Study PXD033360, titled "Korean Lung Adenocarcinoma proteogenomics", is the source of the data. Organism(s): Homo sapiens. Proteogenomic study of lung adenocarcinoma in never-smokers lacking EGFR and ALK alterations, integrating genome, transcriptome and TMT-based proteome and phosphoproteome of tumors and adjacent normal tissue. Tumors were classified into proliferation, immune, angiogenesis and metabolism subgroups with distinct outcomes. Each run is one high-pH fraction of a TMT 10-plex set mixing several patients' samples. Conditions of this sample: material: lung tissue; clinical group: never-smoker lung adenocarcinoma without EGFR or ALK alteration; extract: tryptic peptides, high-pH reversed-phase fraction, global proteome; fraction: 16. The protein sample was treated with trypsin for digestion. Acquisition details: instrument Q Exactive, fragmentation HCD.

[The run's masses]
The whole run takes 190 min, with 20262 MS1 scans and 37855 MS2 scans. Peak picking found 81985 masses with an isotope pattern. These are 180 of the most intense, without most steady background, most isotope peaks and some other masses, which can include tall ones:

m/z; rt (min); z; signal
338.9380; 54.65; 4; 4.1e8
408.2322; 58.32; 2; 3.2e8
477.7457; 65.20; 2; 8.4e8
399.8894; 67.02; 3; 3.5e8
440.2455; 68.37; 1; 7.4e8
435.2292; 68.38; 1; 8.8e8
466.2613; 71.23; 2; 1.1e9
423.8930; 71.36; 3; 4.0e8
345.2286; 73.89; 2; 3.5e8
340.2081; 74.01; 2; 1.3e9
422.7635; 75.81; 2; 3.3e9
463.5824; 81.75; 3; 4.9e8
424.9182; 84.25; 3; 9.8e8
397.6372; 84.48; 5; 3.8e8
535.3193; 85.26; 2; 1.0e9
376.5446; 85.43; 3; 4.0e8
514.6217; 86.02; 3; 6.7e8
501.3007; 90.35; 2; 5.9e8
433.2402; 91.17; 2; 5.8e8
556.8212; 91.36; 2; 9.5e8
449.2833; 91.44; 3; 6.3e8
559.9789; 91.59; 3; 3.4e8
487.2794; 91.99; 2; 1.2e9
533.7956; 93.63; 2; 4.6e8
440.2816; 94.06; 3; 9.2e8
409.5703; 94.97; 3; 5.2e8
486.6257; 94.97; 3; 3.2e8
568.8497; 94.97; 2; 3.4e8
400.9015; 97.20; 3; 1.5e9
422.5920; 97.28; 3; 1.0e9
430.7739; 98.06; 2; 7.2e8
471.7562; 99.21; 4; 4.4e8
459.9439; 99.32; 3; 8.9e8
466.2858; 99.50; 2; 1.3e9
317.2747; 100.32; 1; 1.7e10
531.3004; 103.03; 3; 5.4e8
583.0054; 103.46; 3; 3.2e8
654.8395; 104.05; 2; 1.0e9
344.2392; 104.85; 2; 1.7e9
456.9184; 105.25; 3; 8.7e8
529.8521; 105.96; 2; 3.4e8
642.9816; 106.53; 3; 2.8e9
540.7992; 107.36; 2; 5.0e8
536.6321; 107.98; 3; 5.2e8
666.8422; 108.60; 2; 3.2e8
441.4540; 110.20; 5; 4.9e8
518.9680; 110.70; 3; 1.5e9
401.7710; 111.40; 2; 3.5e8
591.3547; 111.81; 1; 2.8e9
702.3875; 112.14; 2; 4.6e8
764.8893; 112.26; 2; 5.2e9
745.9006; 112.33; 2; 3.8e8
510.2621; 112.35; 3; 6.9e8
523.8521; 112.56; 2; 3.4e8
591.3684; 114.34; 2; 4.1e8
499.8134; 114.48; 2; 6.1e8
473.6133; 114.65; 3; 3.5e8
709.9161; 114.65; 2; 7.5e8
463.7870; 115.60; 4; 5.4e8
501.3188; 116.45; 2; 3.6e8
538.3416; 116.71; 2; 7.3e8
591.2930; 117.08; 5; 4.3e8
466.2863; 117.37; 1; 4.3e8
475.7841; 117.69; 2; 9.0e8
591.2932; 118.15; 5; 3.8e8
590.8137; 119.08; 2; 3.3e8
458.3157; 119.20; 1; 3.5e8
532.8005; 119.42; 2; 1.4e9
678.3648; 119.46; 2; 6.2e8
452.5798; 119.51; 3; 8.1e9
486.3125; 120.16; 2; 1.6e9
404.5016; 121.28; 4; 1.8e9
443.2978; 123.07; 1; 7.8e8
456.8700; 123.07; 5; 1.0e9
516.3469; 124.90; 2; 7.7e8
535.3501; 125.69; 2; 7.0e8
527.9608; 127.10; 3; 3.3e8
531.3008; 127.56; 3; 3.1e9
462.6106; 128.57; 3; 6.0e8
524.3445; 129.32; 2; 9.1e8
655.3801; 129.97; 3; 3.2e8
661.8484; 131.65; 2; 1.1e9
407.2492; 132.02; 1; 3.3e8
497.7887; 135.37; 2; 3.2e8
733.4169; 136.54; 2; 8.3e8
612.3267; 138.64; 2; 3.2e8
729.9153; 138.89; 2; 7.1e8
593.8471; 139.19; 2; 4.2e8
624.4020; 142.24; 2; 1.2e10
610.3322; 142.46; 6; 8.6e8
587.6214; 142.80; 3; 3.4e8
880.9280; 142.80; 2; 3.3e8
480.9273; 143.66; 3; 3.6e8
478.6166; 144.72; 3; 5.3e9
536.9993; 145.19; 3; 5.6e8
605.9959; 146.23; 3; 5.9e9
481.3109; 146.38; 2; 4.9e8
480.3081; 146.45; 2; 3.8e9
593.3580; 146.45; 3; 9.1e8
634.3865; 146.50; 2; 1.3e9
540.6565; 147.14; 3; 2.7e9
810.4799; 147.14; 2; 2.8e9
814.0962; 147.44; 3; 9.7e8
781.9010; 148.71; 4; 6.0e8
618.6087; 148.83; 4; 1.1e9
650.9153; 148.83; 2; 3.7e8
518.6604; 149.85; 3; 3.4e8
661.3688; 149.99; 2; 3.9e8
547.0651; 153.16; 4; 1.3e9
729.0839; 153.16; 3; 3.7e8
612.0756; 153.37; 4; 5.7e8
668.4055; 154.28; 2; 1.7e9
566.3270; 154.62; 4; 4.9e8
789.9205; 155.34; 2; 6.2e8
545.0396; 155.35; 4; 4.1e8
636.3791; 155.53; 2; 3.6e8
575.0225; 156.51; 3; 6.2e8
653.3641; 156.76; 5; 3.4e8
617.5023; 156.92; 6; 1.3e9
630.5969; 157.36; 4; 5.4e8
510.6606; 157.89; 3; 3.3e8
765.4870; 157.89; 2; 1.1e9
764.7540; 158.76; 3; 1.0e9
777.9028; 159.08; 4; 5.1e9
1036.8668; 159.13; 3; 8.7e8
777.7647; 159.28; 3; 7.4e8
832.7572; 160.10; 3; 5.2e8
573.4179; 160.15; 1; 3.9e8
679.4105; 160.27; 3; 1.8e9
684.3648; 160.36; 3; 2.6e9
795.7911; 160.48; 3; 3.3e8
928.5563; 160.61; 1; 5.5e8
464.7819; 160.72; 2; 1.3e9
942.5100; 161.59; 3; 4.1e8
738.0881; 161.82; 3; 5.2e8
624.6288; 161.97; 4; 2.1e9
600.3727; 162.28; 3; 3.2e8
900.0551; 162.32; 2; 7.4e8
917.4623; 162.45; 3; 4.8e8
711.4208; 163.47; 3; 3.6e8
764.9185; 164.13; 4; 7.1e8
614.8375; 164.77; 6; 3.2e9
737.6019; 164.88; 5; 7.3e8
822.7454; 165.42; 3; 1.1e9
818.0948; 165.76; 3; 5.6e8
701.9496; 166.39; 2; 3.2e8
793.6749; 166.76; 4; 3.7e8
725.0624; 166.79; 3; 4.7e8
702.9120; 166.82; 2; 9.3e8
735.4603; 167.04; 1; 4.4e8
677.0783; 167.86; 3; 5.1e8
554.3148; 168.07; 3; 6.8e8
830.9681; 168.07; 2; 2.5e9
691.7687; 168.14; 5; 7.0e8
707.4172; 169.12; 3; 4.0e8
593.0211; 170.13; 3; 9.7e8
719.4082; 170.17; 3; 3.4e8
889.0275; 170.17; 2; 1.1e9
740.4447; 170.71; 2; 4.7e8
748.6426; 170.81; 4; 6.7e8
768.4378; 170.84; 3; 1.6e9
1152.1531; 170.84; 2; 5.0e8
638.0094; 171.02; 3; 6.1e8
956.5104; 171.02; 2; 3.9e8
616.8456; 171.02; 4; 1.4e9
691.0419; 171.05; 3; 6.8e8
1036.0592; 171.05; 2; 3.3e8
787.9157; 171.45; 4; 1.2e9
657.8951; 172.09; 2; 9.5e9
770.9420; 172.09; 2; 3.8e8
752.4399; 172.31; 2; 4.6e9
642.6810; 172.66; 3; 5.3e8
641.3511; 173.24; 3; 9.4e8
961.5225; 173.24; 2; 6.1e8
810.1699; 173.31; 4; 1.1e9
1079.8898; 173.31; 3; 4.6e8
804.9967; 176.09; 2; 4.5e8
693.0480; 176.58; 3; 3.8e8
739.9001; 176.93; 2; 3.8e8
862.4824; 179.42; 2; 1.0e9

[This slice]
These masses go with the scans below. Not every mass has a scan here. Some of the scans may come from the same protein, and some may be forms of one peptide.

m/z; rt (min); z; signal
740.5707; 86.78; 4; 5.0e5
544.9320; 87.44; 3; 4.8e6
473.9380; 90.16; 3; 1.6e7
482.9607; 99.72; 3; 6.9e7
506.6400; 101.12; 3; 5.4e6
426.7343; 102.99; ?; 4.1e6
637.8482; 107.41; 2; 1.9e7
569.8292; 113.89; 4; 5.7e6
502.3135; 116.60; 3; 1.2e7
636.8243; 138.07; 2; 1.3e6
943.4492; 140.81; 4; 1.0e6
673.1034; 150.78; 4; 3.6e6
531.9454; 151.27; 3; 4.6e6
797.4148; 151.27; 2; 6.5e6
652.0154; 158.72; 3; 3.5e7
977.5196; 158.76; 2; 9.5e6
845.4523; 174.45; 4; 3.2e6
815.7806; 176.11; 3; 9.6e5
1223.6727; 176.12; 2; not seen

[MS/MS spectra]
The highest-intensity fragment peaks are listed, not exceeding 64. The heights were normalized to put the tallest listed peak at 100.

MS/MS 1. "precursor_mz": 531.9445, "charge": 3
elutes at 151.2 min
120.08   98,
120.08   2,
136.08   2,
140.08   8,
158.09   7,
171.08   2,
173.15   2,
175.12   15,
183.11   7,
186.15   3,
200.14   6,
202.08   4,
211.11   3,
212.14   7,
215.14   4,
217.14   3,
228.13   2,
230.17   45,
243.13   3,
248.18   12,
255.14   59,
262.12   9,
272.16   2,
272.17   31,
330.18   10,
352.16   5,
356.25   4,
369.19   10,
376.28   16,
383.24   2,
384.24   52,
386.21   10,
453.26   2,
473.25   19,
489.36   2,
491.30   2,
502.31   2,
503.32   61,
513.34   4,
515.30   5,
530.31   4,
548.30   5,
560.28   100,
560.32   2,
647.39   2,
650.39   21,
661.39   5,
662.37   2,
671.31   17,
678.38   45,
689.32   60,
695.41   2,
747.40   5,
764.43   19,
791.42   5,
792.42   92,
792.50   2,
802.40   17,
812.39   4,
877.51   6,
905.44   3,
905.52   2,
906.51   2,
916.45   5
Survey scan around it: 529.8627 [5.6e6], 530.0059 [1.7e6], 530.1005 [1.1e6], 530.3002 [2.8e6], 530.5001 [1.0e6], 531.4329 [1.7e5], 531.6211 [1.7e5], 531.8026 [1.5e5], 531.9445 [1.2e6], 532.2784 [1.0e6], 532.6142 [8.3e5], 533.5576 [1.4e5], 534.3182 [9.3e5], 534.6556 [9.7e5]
Suggested sequence: (tmt)-PGFFNLESSNPR - 0.99
Fragment matches:
120.08   98 <F immonium>,
120.08   2 <?>,
136.08   2 <?>,
140.08   8 <?>,
158.09   7 <y1-NH3>,
171.08   2 <?>,
173.15   2 <?>,
175.12   15 <y1>,
183.11   7 <?>,
186.15   3 <?>,
200.14   6 <int NL-CO>,
202.08   4 <int SN>,
211.11   3 <?>,
212.14   7 <?>,
215.14   4 <int LE-CO>,
217.14   3 <?>,
228.13   2 <int NL>,
230.17   45 <tag ion>,
243.13   3 <int LE>,
248.18   12 <?>,
255.14   59 <y2-NH3>,
262.12   9 <int FN>,
272.16   2 <?>,
272.17   31 <y2>,
330.18   10 <?>,
352.16   5 <?>,
356.25   4 <a2>,
369.19   10 <y3-NH3>,
376.28   16 <?>,
383.24   2 <?>,
384.24   52 <b2>,
386.21   10 <y3>,
453.26   2 <?>,
473.25   19 <y4>,
489.36   2 <?>,
491.30   2 <?>,
502.31   2 <?>,
503.32   61 <a3>,
513.34   4 <?>,
515.30   5 <?>,
530.31   4 <?>,
548.30   5 <?>,
560.28   100 <y5>,
560.32   2 <?>,
647.39   2 <?>,
650.39   21 <a4>,
661.39   5 <?>,
662.37   2 <?>,
671.31   17 <y6-H2O>,
678.38   45 <b4>,
689.32   60 <y6>,
695.41   2 <?>,
747.40   5 <?>,
764.43   19 <a5>,
791.42   5 <?>,
792.42   92 <b5>,
792.50   2 <?>,
802.40   17 <y7>,
812.39   4 <?>,
877.51   6 <?>,
905.44   3 <?>,
905.52   2 <?>,
906.51   2 <?>,
916.45   5 <y8>

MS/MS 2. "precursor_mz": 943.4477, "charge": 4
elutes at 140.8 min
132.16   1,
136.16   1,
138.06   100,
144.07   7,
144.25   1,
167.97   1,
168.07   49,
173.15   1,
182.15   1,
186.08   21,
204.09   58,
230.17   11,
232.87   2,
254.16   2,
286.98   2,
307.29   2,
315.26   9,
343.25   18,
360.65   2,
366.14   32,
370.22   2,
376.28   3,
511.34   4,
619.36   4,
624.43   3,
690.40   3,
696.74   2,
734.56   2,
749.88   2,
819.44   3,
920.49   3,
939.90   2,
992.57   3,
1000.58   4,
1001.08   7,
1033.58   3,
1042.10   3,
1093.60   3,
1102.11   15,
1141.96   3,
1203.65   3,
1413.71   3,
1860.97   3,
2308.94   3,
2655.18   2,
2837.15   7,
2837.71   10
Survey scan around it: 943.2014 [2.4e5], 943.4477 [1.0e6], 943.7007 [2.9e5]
Suggested sequence: (tmt)-IPAINQTITEANEK(tmt) plus an N-glycan near 1769 Da; its composition is open, taking the precursor as the M+2 isotope peak - 0.90
Fragment matches:
132.16   1 <?>,
136.16   1 <?>,
138.06   100 <ox HexNAc fragment>,
144.07   7 <ox HexNAc fragment>,
144.25   1 <?>,
167.97   1 <?>,
168.07   49 <ox HexNAc-2H2O>,
173.15   1 <?>,
182.15   1 <?>,
186.08   21 <ox HexNAc-H2O>,
204.09   58 <ox HexNAc>,
230.17   11 <tag ion>,
232.87   2 <?>,
254.16   2 <?>,
286.98   2 <?>,
307.29   2 <?>,
315.26   9 <a1>,
343.25   18 <b1>,
360.65   2 <?>,
366.14   32 <ox HexHexNAc>,
370.22   2 <?>,
376.28   3 <y1>,
511.34   4 <b3>,
619.36   4 <y3>,
624.43   3 <b4>,
690.40   3 <y4>,
696.74   2 <?>,
734.56   2 <?>,
749.88   2 <?>,
819.44   3 <y5>,
920.49   3 <y6>,
939.90   2 <?>,
992.57   3 <?>,
1000.58   4 <Y0^2>,
1001.08   7 <Y0^2+i>,
1033.58   3 <y7>,
1042.10   3 <?>,
1093.60   3 <?>,
1102.11   15 <Y1^2>,
1141.96   3 <?>,
1203.65   3 <Y2^2>,
1413.71   3 <?>,
1860.97   3 <?>,
2308.94   3 <?>,
2655.18   2 <?>,
2837.15   7 <?>,
2837.71   10 <?>

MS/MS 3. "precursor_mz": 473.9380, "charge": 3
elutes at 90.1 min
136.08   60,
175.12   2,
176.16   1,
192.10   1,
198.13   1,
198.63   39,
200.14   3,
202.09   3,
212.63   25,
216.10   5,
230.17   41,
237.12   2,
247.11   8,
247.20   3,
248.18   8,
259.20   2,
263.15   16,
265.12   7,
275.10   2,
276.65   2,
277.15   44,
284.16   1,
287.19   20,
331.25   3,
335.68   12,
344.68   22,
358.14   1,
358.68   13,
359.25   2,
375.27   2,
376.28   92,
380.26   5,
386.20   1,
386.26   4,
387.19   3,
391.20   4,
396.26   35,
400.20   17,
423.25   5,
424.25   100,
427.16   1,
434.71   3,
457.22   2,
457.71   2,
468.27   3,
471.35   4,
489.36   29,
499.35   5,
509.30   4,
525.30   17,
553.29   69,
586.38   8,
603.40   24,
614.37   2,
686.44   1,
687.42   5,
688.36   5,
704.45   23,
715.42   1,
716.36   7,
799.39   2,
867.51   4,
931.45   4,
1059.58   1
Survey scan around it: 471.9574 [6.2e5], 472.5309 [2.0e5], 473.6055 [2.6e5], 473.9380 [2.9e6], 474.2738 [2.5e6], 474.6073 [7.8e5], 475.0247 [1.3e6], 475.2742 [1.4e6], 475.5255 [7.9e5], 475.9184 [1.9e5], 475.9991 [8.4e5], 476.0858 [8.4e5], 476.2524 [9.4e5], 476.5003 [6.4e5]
Suggested sequence: (tmt)-GHEYTNIK(tmt) - 0.99
Fragment matches:
136.08   60 <Y immonium>,
175.12   2 <?>,
176.16   1 <?>,
192.10   1 <?>,
198.13   1 <?>,
198.63   39 <?>,
200.14   3 <?>,
202.09   3 <?>,
212.63   25 <b2^2>,
216.10   5 <int TN>,
230.17   41 <tag ion>,
237.12   2 <int YT-CO>,
247.11   8 <int YT-H2O>,
247.20   3 <?>,
248.18   8 <?>,
259.20   2 <a1>,
263.15   16 <?>,
265.12   7 <int YT>,
275.10   2 <?>,
276.65   2 <?>,
277.15   44 <b3^2>,
284.16   1 <?>,
287.19   20 <b1>,
331.25   3 <?>,
335.68   12 <?>,
344.68   22 <?>,
358.14   1 <?>,
358.68   13 <b4^2>,
359.25   2 <y1-NH3>,
375.27   2 <?>,
376.28   92 <y1>,
380.26   5 <?>,
386.20   1 <?>,
386.26   4 <?>,
387.19   3 <?>,
391.20   4 <?>,
396.26   35 <a2>,
400.20   17 <b5-H2O^2>,
423.25   5 <?>,
424.25   100 <b2>,
427.16   1 <?>,
434.71   3 <?>,
457.22   2 <b6-H2O^2>,
457.71   2 <b6-NH3^2>,
468.27   3 <parent-NH3^3>,
471.35   4 <y2-H2O>,
489.36   29 <y2>,
499.35   5 <?>,
509.30   4 <?>,
525.30   17 <a3>,
553.29   69 <b3>,
586.38   8 <y3-NH3>,
603.40   24 <y3>,
614.37   2 <?>,
686.44   1 <y4-H2O>,
687.42   5 <y4-NH3>,
688.36   5 <a4>,
704.45   23 <y4>,
715.42   1 <?>,
716.36   7 <b4>,
799.39   2 <b5-H2O>,
867.51   4 <y5>,
931.45   4 <b6>,
1059.58   1 <?>

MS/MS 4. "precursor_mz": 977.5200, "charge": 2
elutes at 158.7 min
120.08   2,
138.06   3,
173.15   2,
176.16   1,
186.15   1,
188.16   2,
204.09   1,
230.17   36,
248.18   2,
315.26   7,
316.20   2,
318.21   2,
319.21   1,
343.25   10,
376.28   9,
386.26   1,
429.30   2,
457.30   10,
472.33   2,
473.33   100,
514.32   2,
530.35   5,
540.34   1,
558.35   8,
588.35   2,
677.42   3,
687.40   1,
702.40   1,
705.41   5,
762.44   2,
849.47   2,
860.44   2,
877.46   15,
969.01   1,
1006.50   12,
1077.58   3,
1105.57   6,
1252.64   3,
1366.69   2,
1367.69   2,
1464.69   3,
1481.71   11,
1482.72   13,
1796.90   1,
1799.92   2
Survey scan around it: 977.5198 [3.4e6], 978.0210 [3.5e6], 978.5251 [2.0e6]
Suggested sequence: (tmt)-LNTFGDEVFNDPK(tmt) - 0.99
Fragment matches:
120.08   2 <F immonium>,
138.06   3 <?>,
173.15   2 <?>,
176.16   1 <?>,
186.15   1 <?>,
188.16   2 <?>,
204.09   1 <?>,
230.17   36 <tag ion>,
248.18   2 <?>,
315.26   7 <a1>,
316.20   2 <?>,
318.21   2 <?>,
319.21   1 <?>,
343.25   10 <b1>,
376.28   9 <y1>,
386.26   1 <?>,
429.30   2 <a2>,
457.30   10 <b2>,
472.33   2 <?>,
473.33   100 <y2>,
514.32   2 <?>,
530.35   5 <a3>,
540.34   1 <b3-H2O>,
558.35   8 <b3>,
588.35   2 <y3>,
677.42   3 <a4>,
687.40   1 <b4-H2O>,
702.40   1 <y4>,
705.41   5 <b4>,
762.44   2 <b5>,
849.47   2 <y5>,
860.44   2 <b6-NH3>,
877.46   15 <b6>,
969.01   1 <parent-NH3^2>,
1006.50   12 <b7>,
1077.58   3 <y7>,
1105.57   6 <b8>,
1252.64   3 <b9>,
1366.69   2 <b10>,
1367.69   2 <b10+i>,
1464.69   3 <b11-NH3>,
1481.71   11 <b11>,
1482.72   13 <b11+i>,
1796.90   1 <?>,
1799.92   2 <?>

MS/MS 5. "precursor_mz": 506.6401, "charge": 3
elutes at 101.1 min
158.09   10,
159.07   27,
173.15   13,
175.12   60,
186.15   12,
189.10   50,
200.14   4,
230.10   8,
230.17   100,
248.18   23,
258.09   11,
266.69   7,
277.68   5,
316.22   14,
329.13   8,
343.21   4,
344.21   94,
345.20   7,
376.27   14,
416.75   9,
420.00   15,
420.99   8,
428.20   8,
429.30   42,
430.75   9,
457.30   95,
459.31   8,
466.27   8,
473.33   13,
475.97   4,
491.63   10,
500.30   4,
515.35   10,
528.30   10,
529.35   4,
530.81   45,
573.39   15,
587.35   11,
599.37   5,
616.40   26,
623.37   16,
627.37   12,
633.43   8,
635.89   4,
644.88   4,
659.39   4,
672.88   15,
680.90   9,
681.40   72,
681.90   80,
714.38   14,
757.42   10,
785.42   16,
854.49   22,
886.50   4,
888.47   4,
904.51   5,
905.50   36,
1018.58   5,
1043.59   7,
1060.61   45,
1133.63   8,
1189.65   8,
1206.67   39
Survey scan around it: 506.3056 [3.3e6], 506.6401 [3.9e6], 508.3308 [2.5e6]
Suggested sequence: (tmt)-NIPC(cam)AVTK(tmt)R selected as M+1 - 0.99
Fragment matches:
158.09   10 <y1-NH3>,
159.07   27 <?>,
173.15   13 <?>,
175.12   60 <y1>,
186.15   12 <?>,
189.10   50 <?>,
200.14   4 <?>,
230.10   8 <?>,
230.17   100 <tag ion>,
248.18   23 <?>,
258.09   11 <?>,
266.69   7 <y2^2>,
277.68   5 <?>,
316.22   14 <a1>,
329.13   8 <int PC(cam)A>,
343.21   4 <?>,
344.21   94 <b1>,
345.20   7 <?>,
376.27   14 <?>,
416.75   9 <?>,
420.00   15 <?>,
420.99   8 <?>,
428.20   8 <int PC(cam)AV>,
429.30   42 <a2>,
430.75   9 <?>,
457.30   95 <b2>,
459.31   8 <?>,
466.27   8 <?>,
473.33   13 <?>,
475.97   4 <?>,
491.63   10 <?>,
500.30   4 <parent-H2O^3>,
515.35   10 <y2-NH3>,
528.30   10 <?>,
529.35   4 <?>,
530.81   45 <y7^2>,
573.39   15 <?>,
587.35   11 <y8^2>,
599.37   5 <?>,
616.40   26 <y3-NH3>,
623.37   16 <?>,
627.37   12 <?>,
633.43   8 <y3>,
635.89   4 <?>,
644.88   4 <?>,
659.39   4 <?>,
672.88   15 <?>,
680.90   9 <?>,
681.40   72 <?>,
681.90   80 <?>,
714.38   14 <b4>,
757.42   10 <a5>,
785.42   16 <b5>,
854.49   22 <?>,
886.50   4 <int PC(cam)AVTK(tmt)>,
888.47   4 <?>,
904.51   5 <?>,
905.50   36 <?>,
1018.58   5 <?>,
1043.59   7 <y7-NH3>,
1060.61   45 <y7>,
1133.63   8 <?>,
1189.65   8 <?>,
1206.67   39 <?>

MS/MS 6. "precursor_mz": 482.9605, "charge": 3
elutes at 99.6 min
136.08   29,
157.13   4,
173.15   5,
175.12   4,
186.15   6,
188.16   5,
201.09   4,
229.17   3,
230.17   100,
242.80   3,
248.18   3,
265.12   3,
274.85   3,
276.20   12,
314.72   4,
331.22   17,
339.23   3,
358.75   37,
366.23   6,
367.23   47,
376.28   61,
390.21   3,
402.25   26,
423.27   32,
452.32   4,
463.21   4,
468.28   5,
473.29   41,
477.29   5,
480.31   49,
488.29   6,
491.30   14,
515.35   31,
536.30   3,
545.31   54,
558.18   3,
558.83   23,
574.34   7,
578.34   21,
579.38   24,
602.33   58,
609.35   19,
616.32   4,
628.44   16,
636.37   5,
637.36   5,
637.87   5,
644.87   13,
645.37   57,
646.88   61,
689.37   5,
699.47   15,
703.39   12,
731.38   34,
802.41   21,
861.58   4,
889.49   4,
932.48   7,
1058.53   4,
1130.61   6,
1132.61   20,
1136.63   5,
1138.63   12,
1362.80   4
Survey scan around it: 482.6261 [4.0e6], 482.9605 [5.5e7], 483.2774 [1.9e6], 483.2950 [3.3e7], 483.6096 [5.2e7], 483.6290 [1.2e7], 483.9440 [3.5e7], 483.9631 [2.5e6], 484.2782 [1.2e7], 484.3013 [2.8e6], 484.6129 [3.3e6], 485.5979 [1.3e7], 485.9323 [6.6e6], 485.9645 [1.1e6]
Suggested sequence: (tmt)-TAAEEALRK(tmt) - 0.99
Fragment matches:
136.08   29 <?>,
157.13   4 <?>,
173.15   5 <?>,
175.12   4 <?>,
186.15   6 <?>,
188.16   5 <?>,
201.09   4 <?>,
229.17   3 <?>,
230.17   100 <tag ion>,
242.80   3 <?>,
248.18   3 <?>,
265.12   3 <?>,
274.85   3 <?>,
276.20   12 <?>,
314.72   4 <y3-NH3^2>,
331.22   17 <b1>,
339.23   3 <?>,
358.75   37 <y4^2>,
366.23   6 <?>,
367.23   47 <?>,
376.28   61 <y1>,
390.21   3 <?>,
402.25   26 <b2>,
423.27   32 <y5^2>,
452.32   4 <?>,
463.21   4 <?>,
468.28   5 <?>,
473.29   41 <b3>,
477.29   5 <?>,
480.31   49 <?>,
488.29   6 <?>,
491.30   14 <?>,
515.35   31 <y2-NH3>,
536.30   3 <b8^2>,
545.31   54 <?>,
558.18   3 <?>,
558.83   23 <y8^2>,
574.34   7 <a4>,
578.34   21 <?>,
579.38   24 <?>,
602.33   58 <b4>,
609.35   19 <?>,
616.32   4 <?>,
628.44   16 <y3-NH3>,
636.37   5 <?>,
637.36   5 <?>,
637.87   5 <?>,
644.87   13 <?>,
645.37   57 <?>,
646.88   61 <?>,
689.37   5 <?>,
699.47   15 <y4-NH3>,
703.39   12 <a5>,
731.38   34 <b5>,
802.41   21 <b6>,
861.58   4 <?>,
889.49   4 <?>,
932.48   7 <?>,
1058.53   4 <?>,
1130.61   6 <?>,
1132.61   20 <?>,
1136.63   5 <?>,
1138.63   12 <?>,
1362.80   4 <?>

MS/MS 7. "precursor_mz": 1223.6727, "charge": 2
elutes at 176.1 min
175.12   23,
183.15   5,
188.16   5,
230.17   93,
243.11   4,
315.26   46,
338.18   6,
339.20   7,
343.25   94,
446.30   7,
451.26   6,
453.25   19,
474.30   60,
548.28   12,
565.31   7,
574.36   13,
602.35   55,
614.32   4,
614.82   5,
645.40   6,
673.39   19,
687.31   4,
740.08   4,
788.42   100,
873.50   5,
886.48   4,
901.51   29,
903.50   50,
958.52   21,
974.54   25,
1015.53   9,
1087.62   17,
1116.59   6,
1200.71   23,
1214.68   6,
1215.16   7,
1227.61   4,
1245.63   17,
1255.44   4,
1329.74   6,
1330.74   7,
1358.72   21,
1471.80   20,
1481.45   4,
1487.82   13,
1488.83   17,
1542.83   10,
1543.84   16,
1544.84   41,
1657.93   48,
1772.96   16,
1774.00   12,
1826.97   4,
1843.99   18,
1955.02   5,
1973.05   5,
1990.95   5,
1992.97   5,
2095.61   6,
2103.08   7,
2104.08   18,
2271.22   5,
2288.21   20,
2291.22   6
Suggested sequence: (tmt)-LMQADLGGTEILAPLQNIYR selected as M+1 - 0.99
Fragment matches:
175.12   23 <y1>,
183.15   5 <?>,
188.16   5 <?>,
230.17   93 <tag ion>,
243.11   4 <int QN>,
315.26   46 <a1>,
338.18   6 <y2>,
339.20   7 <int PLQ>,
343.25   94 <b1>,
446.30   7 <a2>,
451.26   6 <y3>,
453.25   19 <int PLQN>,
474.30   60 <b2>,
548.28   12 <y4-NH3>,
565.31   7 <y4>,
574.36   13 <a3>,
602.35   55 <b3>,
614.32   4 <?>,
614.82   5 <?>,
645.40   6 <a4>,
673.39   19 <b4>,
687.31   4 <?>,
740.08   4 <?>,
788.42   100 <b5>,
873.50   5 <a6>,
886.48   4 <y7-NH3>,
901.51   29 <b6>,
903.50   50 <y7>,
958.52   21 <b7>,
974.54   25 <y8>,
1015.53   9 <b8>,
1087.62   17 <y9>,
1116.59   6 <b9>,
1200.71   23 <y10>,
1214.68   6 <?>,
1215.16   7 <?>,
1227.61   4 <b10-H2O>,
1245.63   17 <b10>,
1255.44   4 <?>,
1329.74   6 <y11>,
1330.74   7 <y11+i>,
1358.72   21 <b11>,
1471.80   20 <b12>,
1481.45   4 <?>,
1487.82   13 <y13>,
1488.83   17 <y13+i>,
1542.83   10 <b13>,
1543.84   16 <b13+i>,
1544.84   41 <y14>,
1657.93   48 <y15>,
1772.96   16 <y16>,
1774.00   12 <?>,
1826.97   4 <y17-NH3>,
1843.99   18 <y17>,
1955.02   5 <y18-NH3>,
1973.05   5 <?>,
1990.95   5 <?>,
1992.97   5 <?>,
2095.61   6 <?>,
2103.08   7 <y19>,
2104.08   18 <y19+i>,
2271.22   5 <b19>,
2288.21   20 <?>,
2291.22   6 <?>

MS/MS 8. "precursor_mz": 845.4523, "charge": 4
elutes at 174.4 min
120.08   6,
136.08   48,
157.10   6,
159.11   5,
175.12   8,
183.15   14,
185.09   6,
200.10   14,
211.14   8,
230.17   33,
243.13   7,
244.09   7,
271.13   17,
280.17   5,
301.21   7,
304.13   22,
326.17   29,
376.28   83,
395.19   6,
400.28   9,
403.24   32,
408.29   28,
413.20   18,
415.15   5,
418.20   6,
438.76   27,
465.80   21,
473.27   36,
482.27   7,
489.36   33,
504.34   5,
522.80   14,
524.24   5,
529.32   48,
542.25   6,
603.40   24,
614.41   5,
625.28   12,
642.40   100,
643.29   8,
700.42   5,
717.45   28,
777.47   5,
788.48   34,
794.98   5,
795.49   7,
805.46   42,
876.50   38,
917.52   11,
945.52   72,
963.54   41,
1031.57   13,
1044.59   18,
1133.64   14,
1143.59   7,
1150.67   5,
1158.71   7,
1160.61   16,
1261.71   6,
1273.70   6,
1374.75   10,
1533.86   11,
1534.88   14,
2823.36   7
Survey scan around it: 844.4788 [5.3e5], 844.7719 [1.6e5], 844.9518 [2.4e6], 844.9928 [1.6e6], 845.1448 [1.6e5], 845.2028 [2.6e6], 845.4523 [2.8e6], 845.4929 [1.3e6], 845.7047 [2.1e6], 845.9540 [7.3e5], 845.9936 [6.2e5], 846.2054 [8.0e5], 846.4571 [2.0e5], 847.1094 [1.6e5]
Suggested sequence: (tmt)-AVEIYASVAQLSPLDSETLENEANNIK(tmt) selected as M+2 - 0.99
Fragment matches:
120.08   6 <?>,
136.08   48 <Y immonium>,
157.10   6 <int SP-CO>,
159.11   5 <?>,
175.12   8 <?>,
183.15   14 <int PL-CO>,
185.09   6 <int SP>,
200.10   14 <int AQ>,
211.14   8 <int PL>,
230.17   33 <tag ion>,
243.13   7 <int EI>,
244.09   7 <int EN>,
271.13   17 <?>,
280.17   5 <?>,
301.21   7 <b1>,
304.13   22 <?>,
326.17   29 <int PLD>,
376.28   83 <y1>,
395.19   6 <?>,
400.28   9 <b2>,
403.24   32 <?>,
408.29   28 <?>,
413.20   18 <int SPLD>,
415.15   5 <?>,
418.20   6 <?>,
438.76   27 <?>,
465.80   21 <?>,
473.27   36 <?>,
482.27   7 <?>,
489.36   33 <y2>,
504.34   5 <?>,
522.80   14 <?>,
524.24   5 <?>,
529.32   48 <b3>,
542.25   6 <int PLDSE>,
603.40   24 <y3>,
614.41   5 <a4>,
625.28   12 <?>,
642.40   100 <b4>,
643.29   8 <int PLDSET>,
700.42   5 <y4-NH3>,
717.45   28 <y4>,
777.47   5 <a5>,
788.48   34 <y5>,
794.98   5 <?>,
795.49   7 <?>,
805.46   42 <b5>,
876.50   38 <b6>,
917.52   11 <y6>,
945.52   72 <b7-H2O>,
963.54   41 <b7>,
1031.57   13 <y7>,
1044.59   18 <b8-H2O>,
1133.64   14 <b9>,
1143.59   7 <y8-NH3>,
1150.67   5 <?>,
1158.71   7 <?>,
1160.61   16 <y8>,
1261.71   6 <b10>,
1273.70   6 <y9>,
1374.75   10 <y10>,
1533.86   11 <?>,
1534.88   14 <?>,
2823.36   7 <?>

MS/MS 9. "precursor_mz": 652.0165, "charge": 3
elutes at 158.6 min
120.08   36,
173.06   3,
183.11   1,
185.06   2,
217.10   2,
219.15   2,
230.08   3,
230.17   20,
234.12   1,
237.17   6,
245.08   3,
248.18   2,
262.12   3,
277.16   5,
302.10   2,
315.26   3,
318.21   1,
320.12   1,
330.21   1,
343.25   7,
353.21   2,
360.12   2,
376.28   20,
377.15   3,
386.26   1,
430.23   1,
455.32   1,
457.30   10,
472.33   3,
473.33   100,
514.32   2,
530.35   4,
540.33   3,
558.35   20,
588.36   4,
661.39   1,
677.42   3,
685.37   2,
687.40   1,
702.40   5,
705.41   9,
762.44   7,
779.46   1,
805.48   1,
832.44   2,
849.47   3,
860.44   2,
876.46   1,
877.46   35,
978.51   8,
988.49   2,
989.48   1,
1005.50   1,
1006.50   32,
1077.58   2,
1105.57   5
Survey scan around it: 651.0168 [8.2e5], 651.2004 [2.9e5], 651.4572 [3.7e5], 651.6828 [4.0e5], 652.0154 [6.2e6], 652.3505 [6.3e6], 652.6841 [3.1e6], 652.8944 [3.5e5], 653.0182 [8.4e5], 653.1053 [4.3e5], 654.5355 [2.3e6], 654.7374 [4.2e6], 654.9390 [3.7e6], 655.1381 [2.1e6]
The same neutral mass as scan 4, in a different charge state and at about the same time. The peaks in common include that scan's b7, b8, y1, y2, y3, y4, y5 and y7.
Suggested sequence: (tmt)-LNTFGDEVFNDPK(tmt) - 0.99
Fragment matches:
120.08   36 <F immonium>,
173.06   3 <int GD>,
183.11   1 <?>,
185.06   2 <?>,
217.10   2 <?>,
219.15   2 <?>,
230.08   3 <int ND>,
230.17   20 <tag ion>,
234.12   1 <int FN-CO>,
237.17   6 <y2^2>,
245.08   3 <int DE>,
248.18   2 <?>,
262.12   3 <int FN>,
277.16   5 <?>,
302.10   2 <int GDE>,
315.26   3 <a1>,
318.21   1 <?>,
320.12   1 <int FGD>,
330.21   1 <?>,
343.25   7 <b1>,
353.21   2 <?>,
360.12   2 <?>,
376.28   20 <y1>,
377.15   3 <int FND>,
386.26   1 <?>,
430.23   1 <?>,
455.32   1 <y2-H2O>,
457.30   10 <b2>,
472.33   3 <?>,
473.33   100 <y2>,
514.32   2 <?>,
530.35   4 <a3>,
540.33   3 <b3-H2O>,
558.35   20 <b3>,
588.36   4 <y3>,
661.39   1 <?>,
677.42   3 <a4>,
685.37   2 <y4-NH3>,
687.40   1 <b4-H2O>,
702.40   5 <y4>,
705.41   9 <b4>,
762.44   7 <b5>,
779.46   1 <?>,
805.48   1 <?>,
832.44   2 <y5-NH3>,
849.47   3 <y5>,
860.44   2 <b6-NH3>,
876.46   1 <?>,
877.46   35 <b6>,
978.51   8 <a7>,
988.49   2 <b7-H2O>,
989.48   1 <b7-NH3>,
1005.50   1 <?>,
1006.50   32 <b7>,
1077.58   2 <y7>,
1105.57   5 <b8>

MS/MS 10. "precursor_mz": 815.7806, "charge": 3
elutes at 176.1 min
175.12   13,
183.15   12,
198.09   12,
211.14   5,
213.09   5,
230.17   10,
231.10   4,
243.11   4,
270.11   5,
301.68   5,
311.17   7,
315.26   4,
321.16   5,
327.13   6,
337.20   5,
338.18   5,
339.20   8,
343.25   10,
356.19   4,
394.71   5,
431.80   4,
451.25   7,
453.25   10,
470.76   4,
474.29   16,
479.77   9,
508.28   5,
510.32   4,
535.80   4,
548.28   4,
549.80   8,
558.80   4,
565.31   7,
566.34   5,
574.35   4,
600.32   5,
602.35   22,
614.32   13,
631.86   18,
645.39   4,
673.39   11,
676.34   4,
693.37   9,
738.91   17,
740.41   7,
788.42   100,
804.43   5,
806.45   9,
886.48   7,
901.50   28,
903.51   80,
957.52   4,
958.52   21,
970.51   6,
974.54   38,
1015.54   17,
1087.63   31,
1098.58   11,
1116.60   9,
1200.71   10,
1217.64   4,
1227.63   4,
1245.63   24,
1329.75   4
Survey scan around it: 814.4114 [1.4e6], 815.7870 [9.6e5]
Suggested sequence: (tmt)-LMQADLGGTEILAPLQNIYR - 0.99
Fragment matches:
175.12   13 <y1>,
183.15   12 <int PL-CO>,
198.09   12 <?>,
211.14   5 <int PL>,
213.09   5 <int TE-H2O>,
230.17   10 <tag ion>,
231.10   4 <int TE>,
243.11   4 <int QN>,
270.11   5 <?>,
301.68   5 <?>,
311.17   7 <?>,
315.26   4 <a1>,
321.16   5 <y2-NH3>,
327.13   6 <?>,
337.20   5 <?>,
338.18   5 <y2>,
339.20   8 <int PLQ>,
343.25   10 <b1>,
356.19   4 <int LQN>,
394.71   5 <?>,
431.80   4 <?>,
451.25   7 <?>,
453.25   10 <int PLQN>,
470.76   4 <?>,
474.29   16 <b2>,
479.77   9 <?>,
508.28   5 <?>,
510.32   4 <?>,
535.80   4 <?>,
548.28   4 <y4-NH3>,
549.80   8 <?>,
558.80   4 <?>,
565.31   7 <y4>,
566.34   5 <?>,
574.35   4 <?>,
600.32   5 <?>,
602.35   22 <b3>,
614.32   13 <?>,
631.86   18 <?>,
645.39   4 <a4>,
673.39   11 <b4>,
676.34   4 <y5-NH3>,
693.37   9 <y5>,
738.91   17 <?>,
740.41   7 <?>,
788.42   100 <b5>,
804.43   5 <?>,
806.45   9 <y6>,
886.48   7 <y7-NH3>,
901.50   28 <b6>,
903.51   80 <y7>,
957.52   4 <y8-NH3>,
958.52   21 <b7>,
970.51   6 <?>,
974.54   38 <y8>,
1015.54   17 <b8>,
1087.63   31 <y9>,
1098.58   11 <b9-H2O>,
1116.60   9 <b9>,
1200.71   10 <y10>,
1217.64   4 <a10>,
1227.63   4 <b10-H2O>,
1245.63   24 <b10>,
1329.75   4 <y11>

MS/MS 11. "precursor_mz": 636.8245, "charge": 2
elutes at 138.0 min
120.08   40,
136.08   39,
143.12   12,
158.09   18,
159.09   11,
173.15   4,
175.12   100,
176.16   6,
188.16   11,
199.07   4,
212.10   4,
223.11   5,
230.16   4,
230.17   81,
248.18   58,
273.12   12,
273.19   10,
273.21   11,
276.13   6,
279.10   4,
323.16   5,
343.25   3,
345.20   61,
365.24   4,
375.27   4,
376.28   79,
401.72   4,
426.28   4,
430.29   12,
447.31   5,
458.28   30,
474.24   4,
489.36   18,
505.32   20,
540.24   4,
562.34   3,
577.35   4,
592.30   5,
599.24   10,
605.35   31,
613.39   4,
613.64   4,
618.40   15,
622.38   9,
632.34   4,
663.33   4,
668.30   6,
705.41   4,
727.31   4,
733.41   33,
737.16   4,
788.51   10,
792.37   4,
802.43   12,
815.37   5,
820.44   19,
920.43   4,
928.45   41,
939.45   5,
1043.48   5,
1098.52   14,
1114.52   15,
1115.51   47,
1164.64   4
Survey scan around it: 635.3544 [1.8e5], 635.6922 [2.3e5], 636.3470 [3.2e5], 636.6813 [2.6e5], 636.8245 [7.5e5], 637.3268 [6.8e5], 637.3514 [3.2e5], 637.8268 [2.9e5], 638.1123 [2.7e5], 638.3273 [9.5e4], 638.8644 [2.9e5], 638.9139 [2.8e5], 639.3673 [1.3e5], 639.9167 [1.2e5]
Suggested sequence: (tmt)-DIFQSYDR - 0.99
Fragment matches:
120.08   40 <F immonium>,
136.08   39 <Y immonium>,
143.12   12 <?>,
158.09   18 <y1-NH3>,
159.09   11 <?>,
173.15   4 <?>,
175.12   100 <y1>,
176.16   6 <?>,
188.16   11 <?>,
199.07   4 <?>,
212.10   4 <?>,
223.11   5 <?>,
230.16   4 <?>,
230.17   81 <tag ion>,
248.18   58 <?>,
273.12   12 <y2-NH3>,
273.19   10 <?>,
273.21   11 <?>,
276.13   6 <int FQ>,
279.10   4 <int YD>,
323.16   5 <?>,
343.25   3 <?>,
345.20   61 <b1>,
365.24   4 <?>,
375.27   4 <?>,
376.28   79 <?>,
401.72   4 <?>,
426.28   4 <?>,
430.29   12 <a2>,
447.31   5 <?>,
458.28   30 <b2>,
474.24   4 <?>,
489.36   18 <?>,
505.32   20 <?>,
540.24   4 <y4>,
562.34   3 <?>,
577.35   4 <a3>,
592.30   5 <?>,
599.24   10 <?>,
605.35   31 <b3>,
613.39   4 <?>,
613.64   4 <?>,
618.40   15 <?>,
622.38   9 <?>,
632.34   4 <?>,
663.33   4 <?>,
668.30   6 <y5>,
705.41   4 <a4>,
727.31   4 <?>,
733.41   33 <b4>,
737.16   4 <?>,
788.51   10 <?>,
792.37   4 <?>,
802.43   12 <b5-H2O>,
815.37   5 <y6>,
820.44   19 <b5>,
920.43   4 <?>,
928.45   41 <y7>,
939.45   5 <?>,
1043.48   5 <?>,
1098.52   14 <b7>,
1114.52   15 <?>,
1115.51   47 <?>,
1164.64   4 <?>

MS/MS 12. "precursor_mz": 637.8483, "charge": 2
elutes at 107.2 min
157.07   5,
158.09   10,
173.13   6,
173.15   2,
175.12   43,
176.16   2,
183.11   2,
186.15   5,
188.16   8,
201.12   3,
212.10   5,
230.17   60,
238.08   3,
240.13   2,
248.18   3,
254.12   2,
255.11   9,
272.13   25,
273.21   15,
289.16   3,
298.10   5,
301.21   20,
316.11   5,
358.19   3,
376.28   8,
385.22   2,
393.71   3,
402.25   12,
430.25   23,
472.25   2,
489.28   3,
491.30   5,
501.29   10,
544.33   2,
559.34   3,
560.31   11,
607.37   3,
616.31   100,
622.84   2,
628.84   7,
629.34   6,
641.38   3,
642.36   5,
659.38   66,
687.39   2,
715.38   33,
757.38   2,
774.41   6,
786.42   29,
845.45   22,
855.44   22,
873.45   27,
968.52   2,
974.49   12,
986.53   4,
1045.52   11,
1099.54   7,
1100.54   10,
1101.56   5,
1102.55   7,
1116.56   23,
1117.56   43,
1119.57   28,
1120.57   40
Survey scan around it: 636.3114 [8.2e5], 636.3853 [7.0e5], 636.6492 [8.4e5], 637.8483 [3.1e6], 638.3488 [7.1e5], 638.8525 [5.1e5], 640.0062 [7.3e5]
Suggested sequence: (tmt)-AEADVASLNR - 0.99
Fragment matches:
157.07   5 <?>,
158.09   10 <y1-NH3>,
173.13   6 <int SL-CO>,
173.15   2 <?>,
175.12   43 <y1>,
176.16   2 <?>,
183.11   2 <int SL-H2O>,
186.15   5 <?>,
188.16   8 <?>,
201.12   3 <int SL>,
212.10   5 <?>,
230.17   60 <tag ion>,
238.08   3 <?>,
240.13   2 <?>,
248.18   3 <?>,
254.12   2 <?>,
255.11   9 <?>,
272.13   25 <y2-NH3>,
273.21   15 <a1>,
289.16   3 <y2>,
298.10   5 <int EAD-H2O>,
301.21   20 <b1>,
316.11   5 <int EAD>,
358.19   3 <?>,
376.28   8 <?>,
385.22   2 <y3-NH3>,
393.71   3 <?>,
402.25   12 <a2>,
430.25   23 <b2>,
472.25   2 <y4-NH3>,
489.28   3 <y4>,
491.30   5 <?>,
501.29   10 <b3>,
544.33   2 <?>,
559.34   3 <?>,
560.31   11 <y5>,
607.37   3 <?>,
616.31   100 <b4>,
622.84   2 <?>,
628.84   7 <parent-H2O^2>,
629.34   6 <parent-NH3^2>,
641.38   3 <y6-H2O>,
642.36   5 <y6-NH3>,
659.38   66 <y6>,
687.39   2 <a5>,
715.38   33 <b5>,
757.38   2 <y7-NH3>,
774.41   6 <y7>,
786.42   29 <b6>,
845.45   22 <y8>,
855.44   22 <b7-H2O>,
873.45   27 <b7>,
968.52   2 <b8-H2O>,
974.49   12 <y9>,
986.53   4 <b8>,
1045.52   11 <?>,
1099.54   7 <?>,
1100.54   10 <?>,
1101.56   5 <?>,
1102.55   7 <?>,
1116.56   23 <?>,
1117.56   43 <?>,
1119.57   28 <?>,
1120.57   40 <?>

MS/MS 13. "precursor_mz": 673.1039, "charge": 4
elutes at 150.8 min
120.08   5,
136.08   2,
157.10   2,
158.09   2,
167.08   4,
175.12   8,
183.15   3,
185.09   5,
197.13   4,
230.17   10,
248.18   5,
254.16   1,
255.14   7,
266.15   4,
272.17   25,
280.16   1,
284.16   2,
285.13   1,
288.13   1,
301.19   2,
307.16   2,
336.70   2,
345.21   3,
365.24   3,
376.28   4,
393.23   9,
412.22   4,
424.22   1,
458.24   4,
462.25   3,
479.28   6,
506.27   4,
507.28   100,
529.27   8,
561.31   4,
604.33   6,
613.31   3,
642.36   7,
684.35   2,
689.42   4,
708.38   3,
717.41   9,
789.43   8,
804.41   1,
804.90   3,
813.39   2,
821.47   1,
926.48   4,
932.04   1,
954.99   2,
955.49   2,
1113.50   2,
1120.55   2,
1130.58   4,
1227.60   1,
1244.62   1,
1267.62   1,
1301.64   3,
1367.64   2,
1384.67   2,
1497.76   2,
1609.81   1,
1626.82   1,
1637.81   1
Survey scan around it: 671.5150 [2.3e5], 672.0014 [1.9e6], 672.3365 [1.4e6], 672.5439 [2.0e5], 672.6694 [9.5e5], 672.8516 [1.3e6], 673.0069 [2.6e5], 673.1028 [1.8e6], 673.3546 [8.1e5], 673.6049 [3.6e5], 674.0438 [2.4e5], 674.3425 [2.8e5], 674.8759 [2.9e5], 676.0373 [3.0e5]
Suggested sequence: (tmt)-YNPIPSVQLM(ox)GNGFHFLAGEPR - 0.90
Fragment matches:
120.08   5 <F immonium>,
136.08   2 <Y immonium>,
157.10   2 <int PS-CO>,
158.09   2 <y1-NH3>,
167.08   4 <int PS-H2O>,
175.12   8 <y1>,
183.15   3 <?>,
185.09   5 <int PS>,
197.13   4 <?>,
230.17   10 <tag ion>,
248.18   5 <?>,
254.16   1 <y2-H2O>,
255.14   7 <y2-NH3>,
266.15   4 <int PSV-H2O>,
272.17   25 <y2>,
280.16   1 <?>,
284.16   2 <int PSV>,
285.13   1 <int FH>,
288.13   1 <?>,
301.19   2 <?>,
307.16   2 <?>,
336.70   2 <?>,
345.21   3 <?>,
365.24   3 <a1>,
376.28   4 <?>,
393.23   9 <b1>,
412.22   4 <int PSVQ>,
424.22   1 <?>,
458.24   4 <y4>,
462.25   3 <?>,
479.28   6 <a2>,
506.27   4 <?>,
507.28   100 <b2>,
529.27   8 <y5>,
561.31   4 <?>,
604.33   6 <b3>,
613.31   3 <?>,
642.36   7 <y6>,
684.35   2 <?>,
689.42   4 <a4>,
708.38   3 <?>,
717.41   9 <b4>,
789.43   8 <y7>,
804.41   1 <?>,
804.90   3 <?>,
813.39   2 <?>,
821.47   1 <?>,
926.48   4 <y8>,
932.04   1 <?>,
954.99   2 <?>,
955.49   2 <?>,
1113.50   2 <?>,
1120.55   2 <?>,
1130.58   4 <y10>,
1227.60   1 <y11-NH3>,
1244.62   1 <y11>,
1267.62   1 <?>,
1301.64   3 <y12>,
1367.64   2 <?>,
1384.67   2 <y13-CH4SO>,
1497.76   2 <y14-CH4SO>,
1609.81   1 <?>,
1626.82   1 <?>,
1637.81   1 <?>

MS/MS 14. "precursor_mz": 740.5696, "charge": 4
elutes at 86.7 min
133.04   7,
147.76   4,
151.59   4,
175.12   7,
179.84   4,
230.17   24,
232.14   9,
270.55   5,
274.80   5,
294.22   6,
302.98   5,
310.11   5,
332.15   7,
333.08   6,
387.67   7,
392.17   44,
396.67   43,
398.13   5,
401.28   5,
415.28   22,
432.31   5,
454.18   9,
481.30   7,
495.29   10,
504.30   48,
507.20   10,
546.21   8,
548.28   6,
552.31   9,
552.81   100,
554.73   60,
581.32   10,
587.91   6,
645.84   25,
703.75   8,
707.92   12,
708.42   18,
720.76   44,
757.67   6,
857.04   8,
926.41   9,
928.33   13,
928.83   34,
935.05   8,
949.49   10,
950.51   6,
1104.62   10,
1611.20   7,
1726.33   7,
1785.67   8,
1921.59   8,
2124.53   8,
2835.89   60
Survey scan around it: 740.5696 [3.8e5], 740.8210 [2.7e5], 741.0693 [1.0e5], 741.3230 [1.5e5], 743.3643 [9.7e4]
Suggested sequence: (tmt)-K(tmt)LEC(cam)N(deam)GENDC(cam)GDNSDERDC(cam)GR - 0.99
Fragment matches:
133.04   7 <C(cam) immonium>,
147.76   4 <?>,
151.59   4 <?>,
175.12   7 <y1>,
179.84   4 <?>,
230.17   24 <tag ion>,
232.14   9 <y2>,
270.55   5 <?>,
274.80   5 <?>,
294.22   6 <b1^2>,
302.98   5 <?>,
310.11   5 <?>,
332.15   7 <y5^2>,
333.08   6 <int C(cam)N(deam)G>,
387.67   7 <y6-H2O^2>,
392.17   44 <y3>,
396.67   43 <y6^2>,
398.13   5 <?>,
401.28   5 <?>,
415.28   22 <b3^2>,
432.31   5 <?>,
454.18   9 <y7^2>,
481.30   7 <?>,
495.29   10 <b4^2>,
504.30   48 <?>,
507.20   10 <y4>,
546.21   8 <y9-NH3^2>,
548.28   6 <?>,
552.31   9 <?>,
552.81   100 <b5^2>,
554.73   60 <y9^2>,
581.32   10 <b6^2>,
587.91   6 <?>,
645.84   25 <b7^2>,
703.75   8 <?>,
707.92   12 <?>,
708.42   18 <?>,
720.76   44 <y12^2>,
757.67   6 <?>,
857.04   8 <?>,
926.41   9 <b12^2>,
928.33   13 <y16^2>,
928.83   34 <?>,
935.05   8 <?>,
949.49   10 <?>,
950.51   6 <?>,
1104.62   10 <b5>,
1611.20   7 <?>,
1726.33   7 <?>,
1785.67   8 <?>,
1921.59   8 <?>,
2124.53   8 <?>,
2835.89   60 <?>

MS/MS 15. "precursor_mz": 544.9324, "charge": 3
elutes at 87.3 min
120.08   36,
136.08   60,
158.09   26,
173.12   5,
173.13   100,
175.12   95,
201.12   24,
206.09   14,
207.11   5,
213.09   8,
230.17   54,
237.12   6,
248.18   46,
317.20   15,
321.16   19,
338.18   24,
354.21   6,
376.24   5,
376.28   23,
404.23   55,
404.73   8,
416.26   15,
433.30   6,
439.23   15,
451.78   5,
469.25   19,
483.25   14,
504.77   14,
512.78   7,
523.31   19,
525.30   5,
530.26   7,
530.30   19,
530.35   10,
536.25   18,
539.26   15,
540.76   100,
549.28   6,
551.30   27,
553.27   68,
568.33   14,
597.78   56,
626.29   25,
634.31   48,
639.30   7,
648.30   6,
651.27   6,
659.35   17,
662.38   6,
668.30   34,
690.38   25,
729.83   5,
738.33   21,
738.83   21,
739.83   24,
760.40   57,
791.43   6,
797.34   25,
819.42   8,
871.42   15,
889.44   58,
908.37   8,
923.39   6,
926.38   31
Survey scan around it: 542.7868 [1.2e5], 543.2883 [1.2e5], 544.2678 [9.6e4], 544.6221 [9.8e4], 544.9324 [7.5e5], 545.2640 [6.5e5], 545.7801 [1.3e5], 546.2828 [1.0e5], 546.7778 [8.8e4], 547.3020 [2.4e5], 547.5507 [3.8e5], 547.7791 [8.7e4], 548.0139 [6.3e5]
Suggested sequence: (tmt)-SSFREEDNTYR - 0.99
Fragment matches:
120.08   36 <F immonium>,
136.08   60 <Y immonium>,
158.09   26 <y1-NH3>,
173.12   5 <?>,
173.13   100 <?>,
175.12   95 <y1>,
201.12   24 <?>,
206.09   14 <?>,
207.11   5 <?>,
213.09   8 <?>,
230.17   54 <tag ion>,
237.12   6 <?>,
248.18   46 <?>,
317.20   15 <b1>,
321.16   19 <y2-NH3>,
338.18   24 <y2>,
354.21   6 <b4^2>,
376.24   5 <a2>,
376.28   23 <?>,
404.23   55 <b2>,
404.73   8 <?>,
416.26   15 <?>,
433.30   6 <?>,
439.23   15 <y3>,
451.78   5 <?>,
469.25   19 <?>,
483.25   14 <b6^2>,
504.77   14 <?>,
512.78   7 <?>,
523.31   19 <a3>,
525.30   5 <?>,
530.26   7 <?>,
530.30   19 <?>,
530.35   10 <?>,
536.25   18 <y4-NH3>,
539.26   15 <parent-NH3^3>,
540.76   100 <b7^2>,
549.28   6 <?>,
551.30   27 <b3>,
553.27   68 <y4>,
568.33   14 <?>,
597.78   56 <b8^2>,
626.29   25 <?>,
634.31   48 <?>,
639.30   7 <b9-H2O^2>,
648.30   6 <b9^2>,
651.27   6 <y5-NH3>,
659.35   17 <?>,
662.38   6 <?>,
668.30   34 <y5>,
690.38   25 <b4-NH3>,
729.83   5 <b10^2>,
738.33   21 <?>,
738.83   21 <?>,
739.83   24 <?>,
760.40   57 <?>,
791.43   6 <?>,
797.34   25 <y6>,
819.42   8 <b5-NH3>,
871.42   15 <?>,
889.44   58 <?>,
908.37   8 <y7-H2O>,
923.39   6 <?>,
926.38   31 <y7>

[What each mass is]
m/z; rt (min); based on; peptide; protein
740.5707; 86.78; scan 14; (tmt)-K(tmt)LEC(cam)N(deam)GENDC(cam)GDNSDERDC(cam)GR; C6
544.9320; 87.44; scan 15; (tmt)-SSFREEDNTYR; AP1G1
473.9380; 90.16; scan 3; (tmt)-GHEYTNIK(tmt); PTPN11
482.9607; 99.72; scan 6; (tmt)-TAAEEALRK(tmt); LAMC1
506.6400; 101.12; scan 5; (tmt)-NIPC(cam)AVTK(tmt)R selected as M+1; C6
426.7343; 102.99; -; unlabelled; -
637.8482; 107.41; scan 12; (tmt)-AEADVASLNR; TPM1 (or a close relative)
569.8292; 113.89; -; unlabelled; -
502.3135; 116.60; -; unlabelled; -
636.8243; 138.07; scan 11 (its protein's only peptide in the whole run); (tmt)-DIFQSYDR; FAM91A1 (or a close relative) (rests on one peptide)
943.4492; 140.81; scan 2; (tmt)-IPAINQTITEANEK(tmt) carrying about 1769 Da of N-glycan of unsettled composition, taking the precursor as the M+2 isotope peak; LAMC1
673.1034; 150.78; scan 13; (tmt)-YNPIPSVQLM(ox)GNGFHFLAGEPR; C6
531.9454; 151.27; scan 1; (tmt)-PGFFNLESSNPR; LAMC1
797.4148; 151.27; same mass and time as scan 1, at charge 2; (tmt)-PGFFNLESSNPR; LAMC1
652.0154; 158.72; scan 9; (tmt)-LNTFGDEVFNDPK(tmt); LAMC1
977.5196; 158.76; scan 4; (tmt)-LNTFGDEVFNDPK(tmt); LAMC1
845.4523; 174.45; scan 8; (tmt)-AVEIYASVAQLSPLDSETLENEANNIK(tmt) selected as M+2; LAMC1
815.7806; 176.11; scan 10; (tmt)-LMQADLGGTEILAPLQNIYR; VWA5A
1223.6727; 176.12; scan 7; (tmt)-LMQADLGGTEILAPLQNIYR selected as M+1; VWA5A

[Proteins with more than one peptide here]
- Scans 1, 2, 4, 6, 8 and 9: 5 peptides of Laminin subunit gamma-1 (LAMC1, P11047). These scans cover residues 256-268, 479-490, 1264-1290 and 1382-1404 of its 1609 residues.
- Scans 5, 13 and 14: 3 peptides of Complement component C6 (C6, P13671). These scans cover residues 155-175, 184-205 and 496-504 of its 934 residues.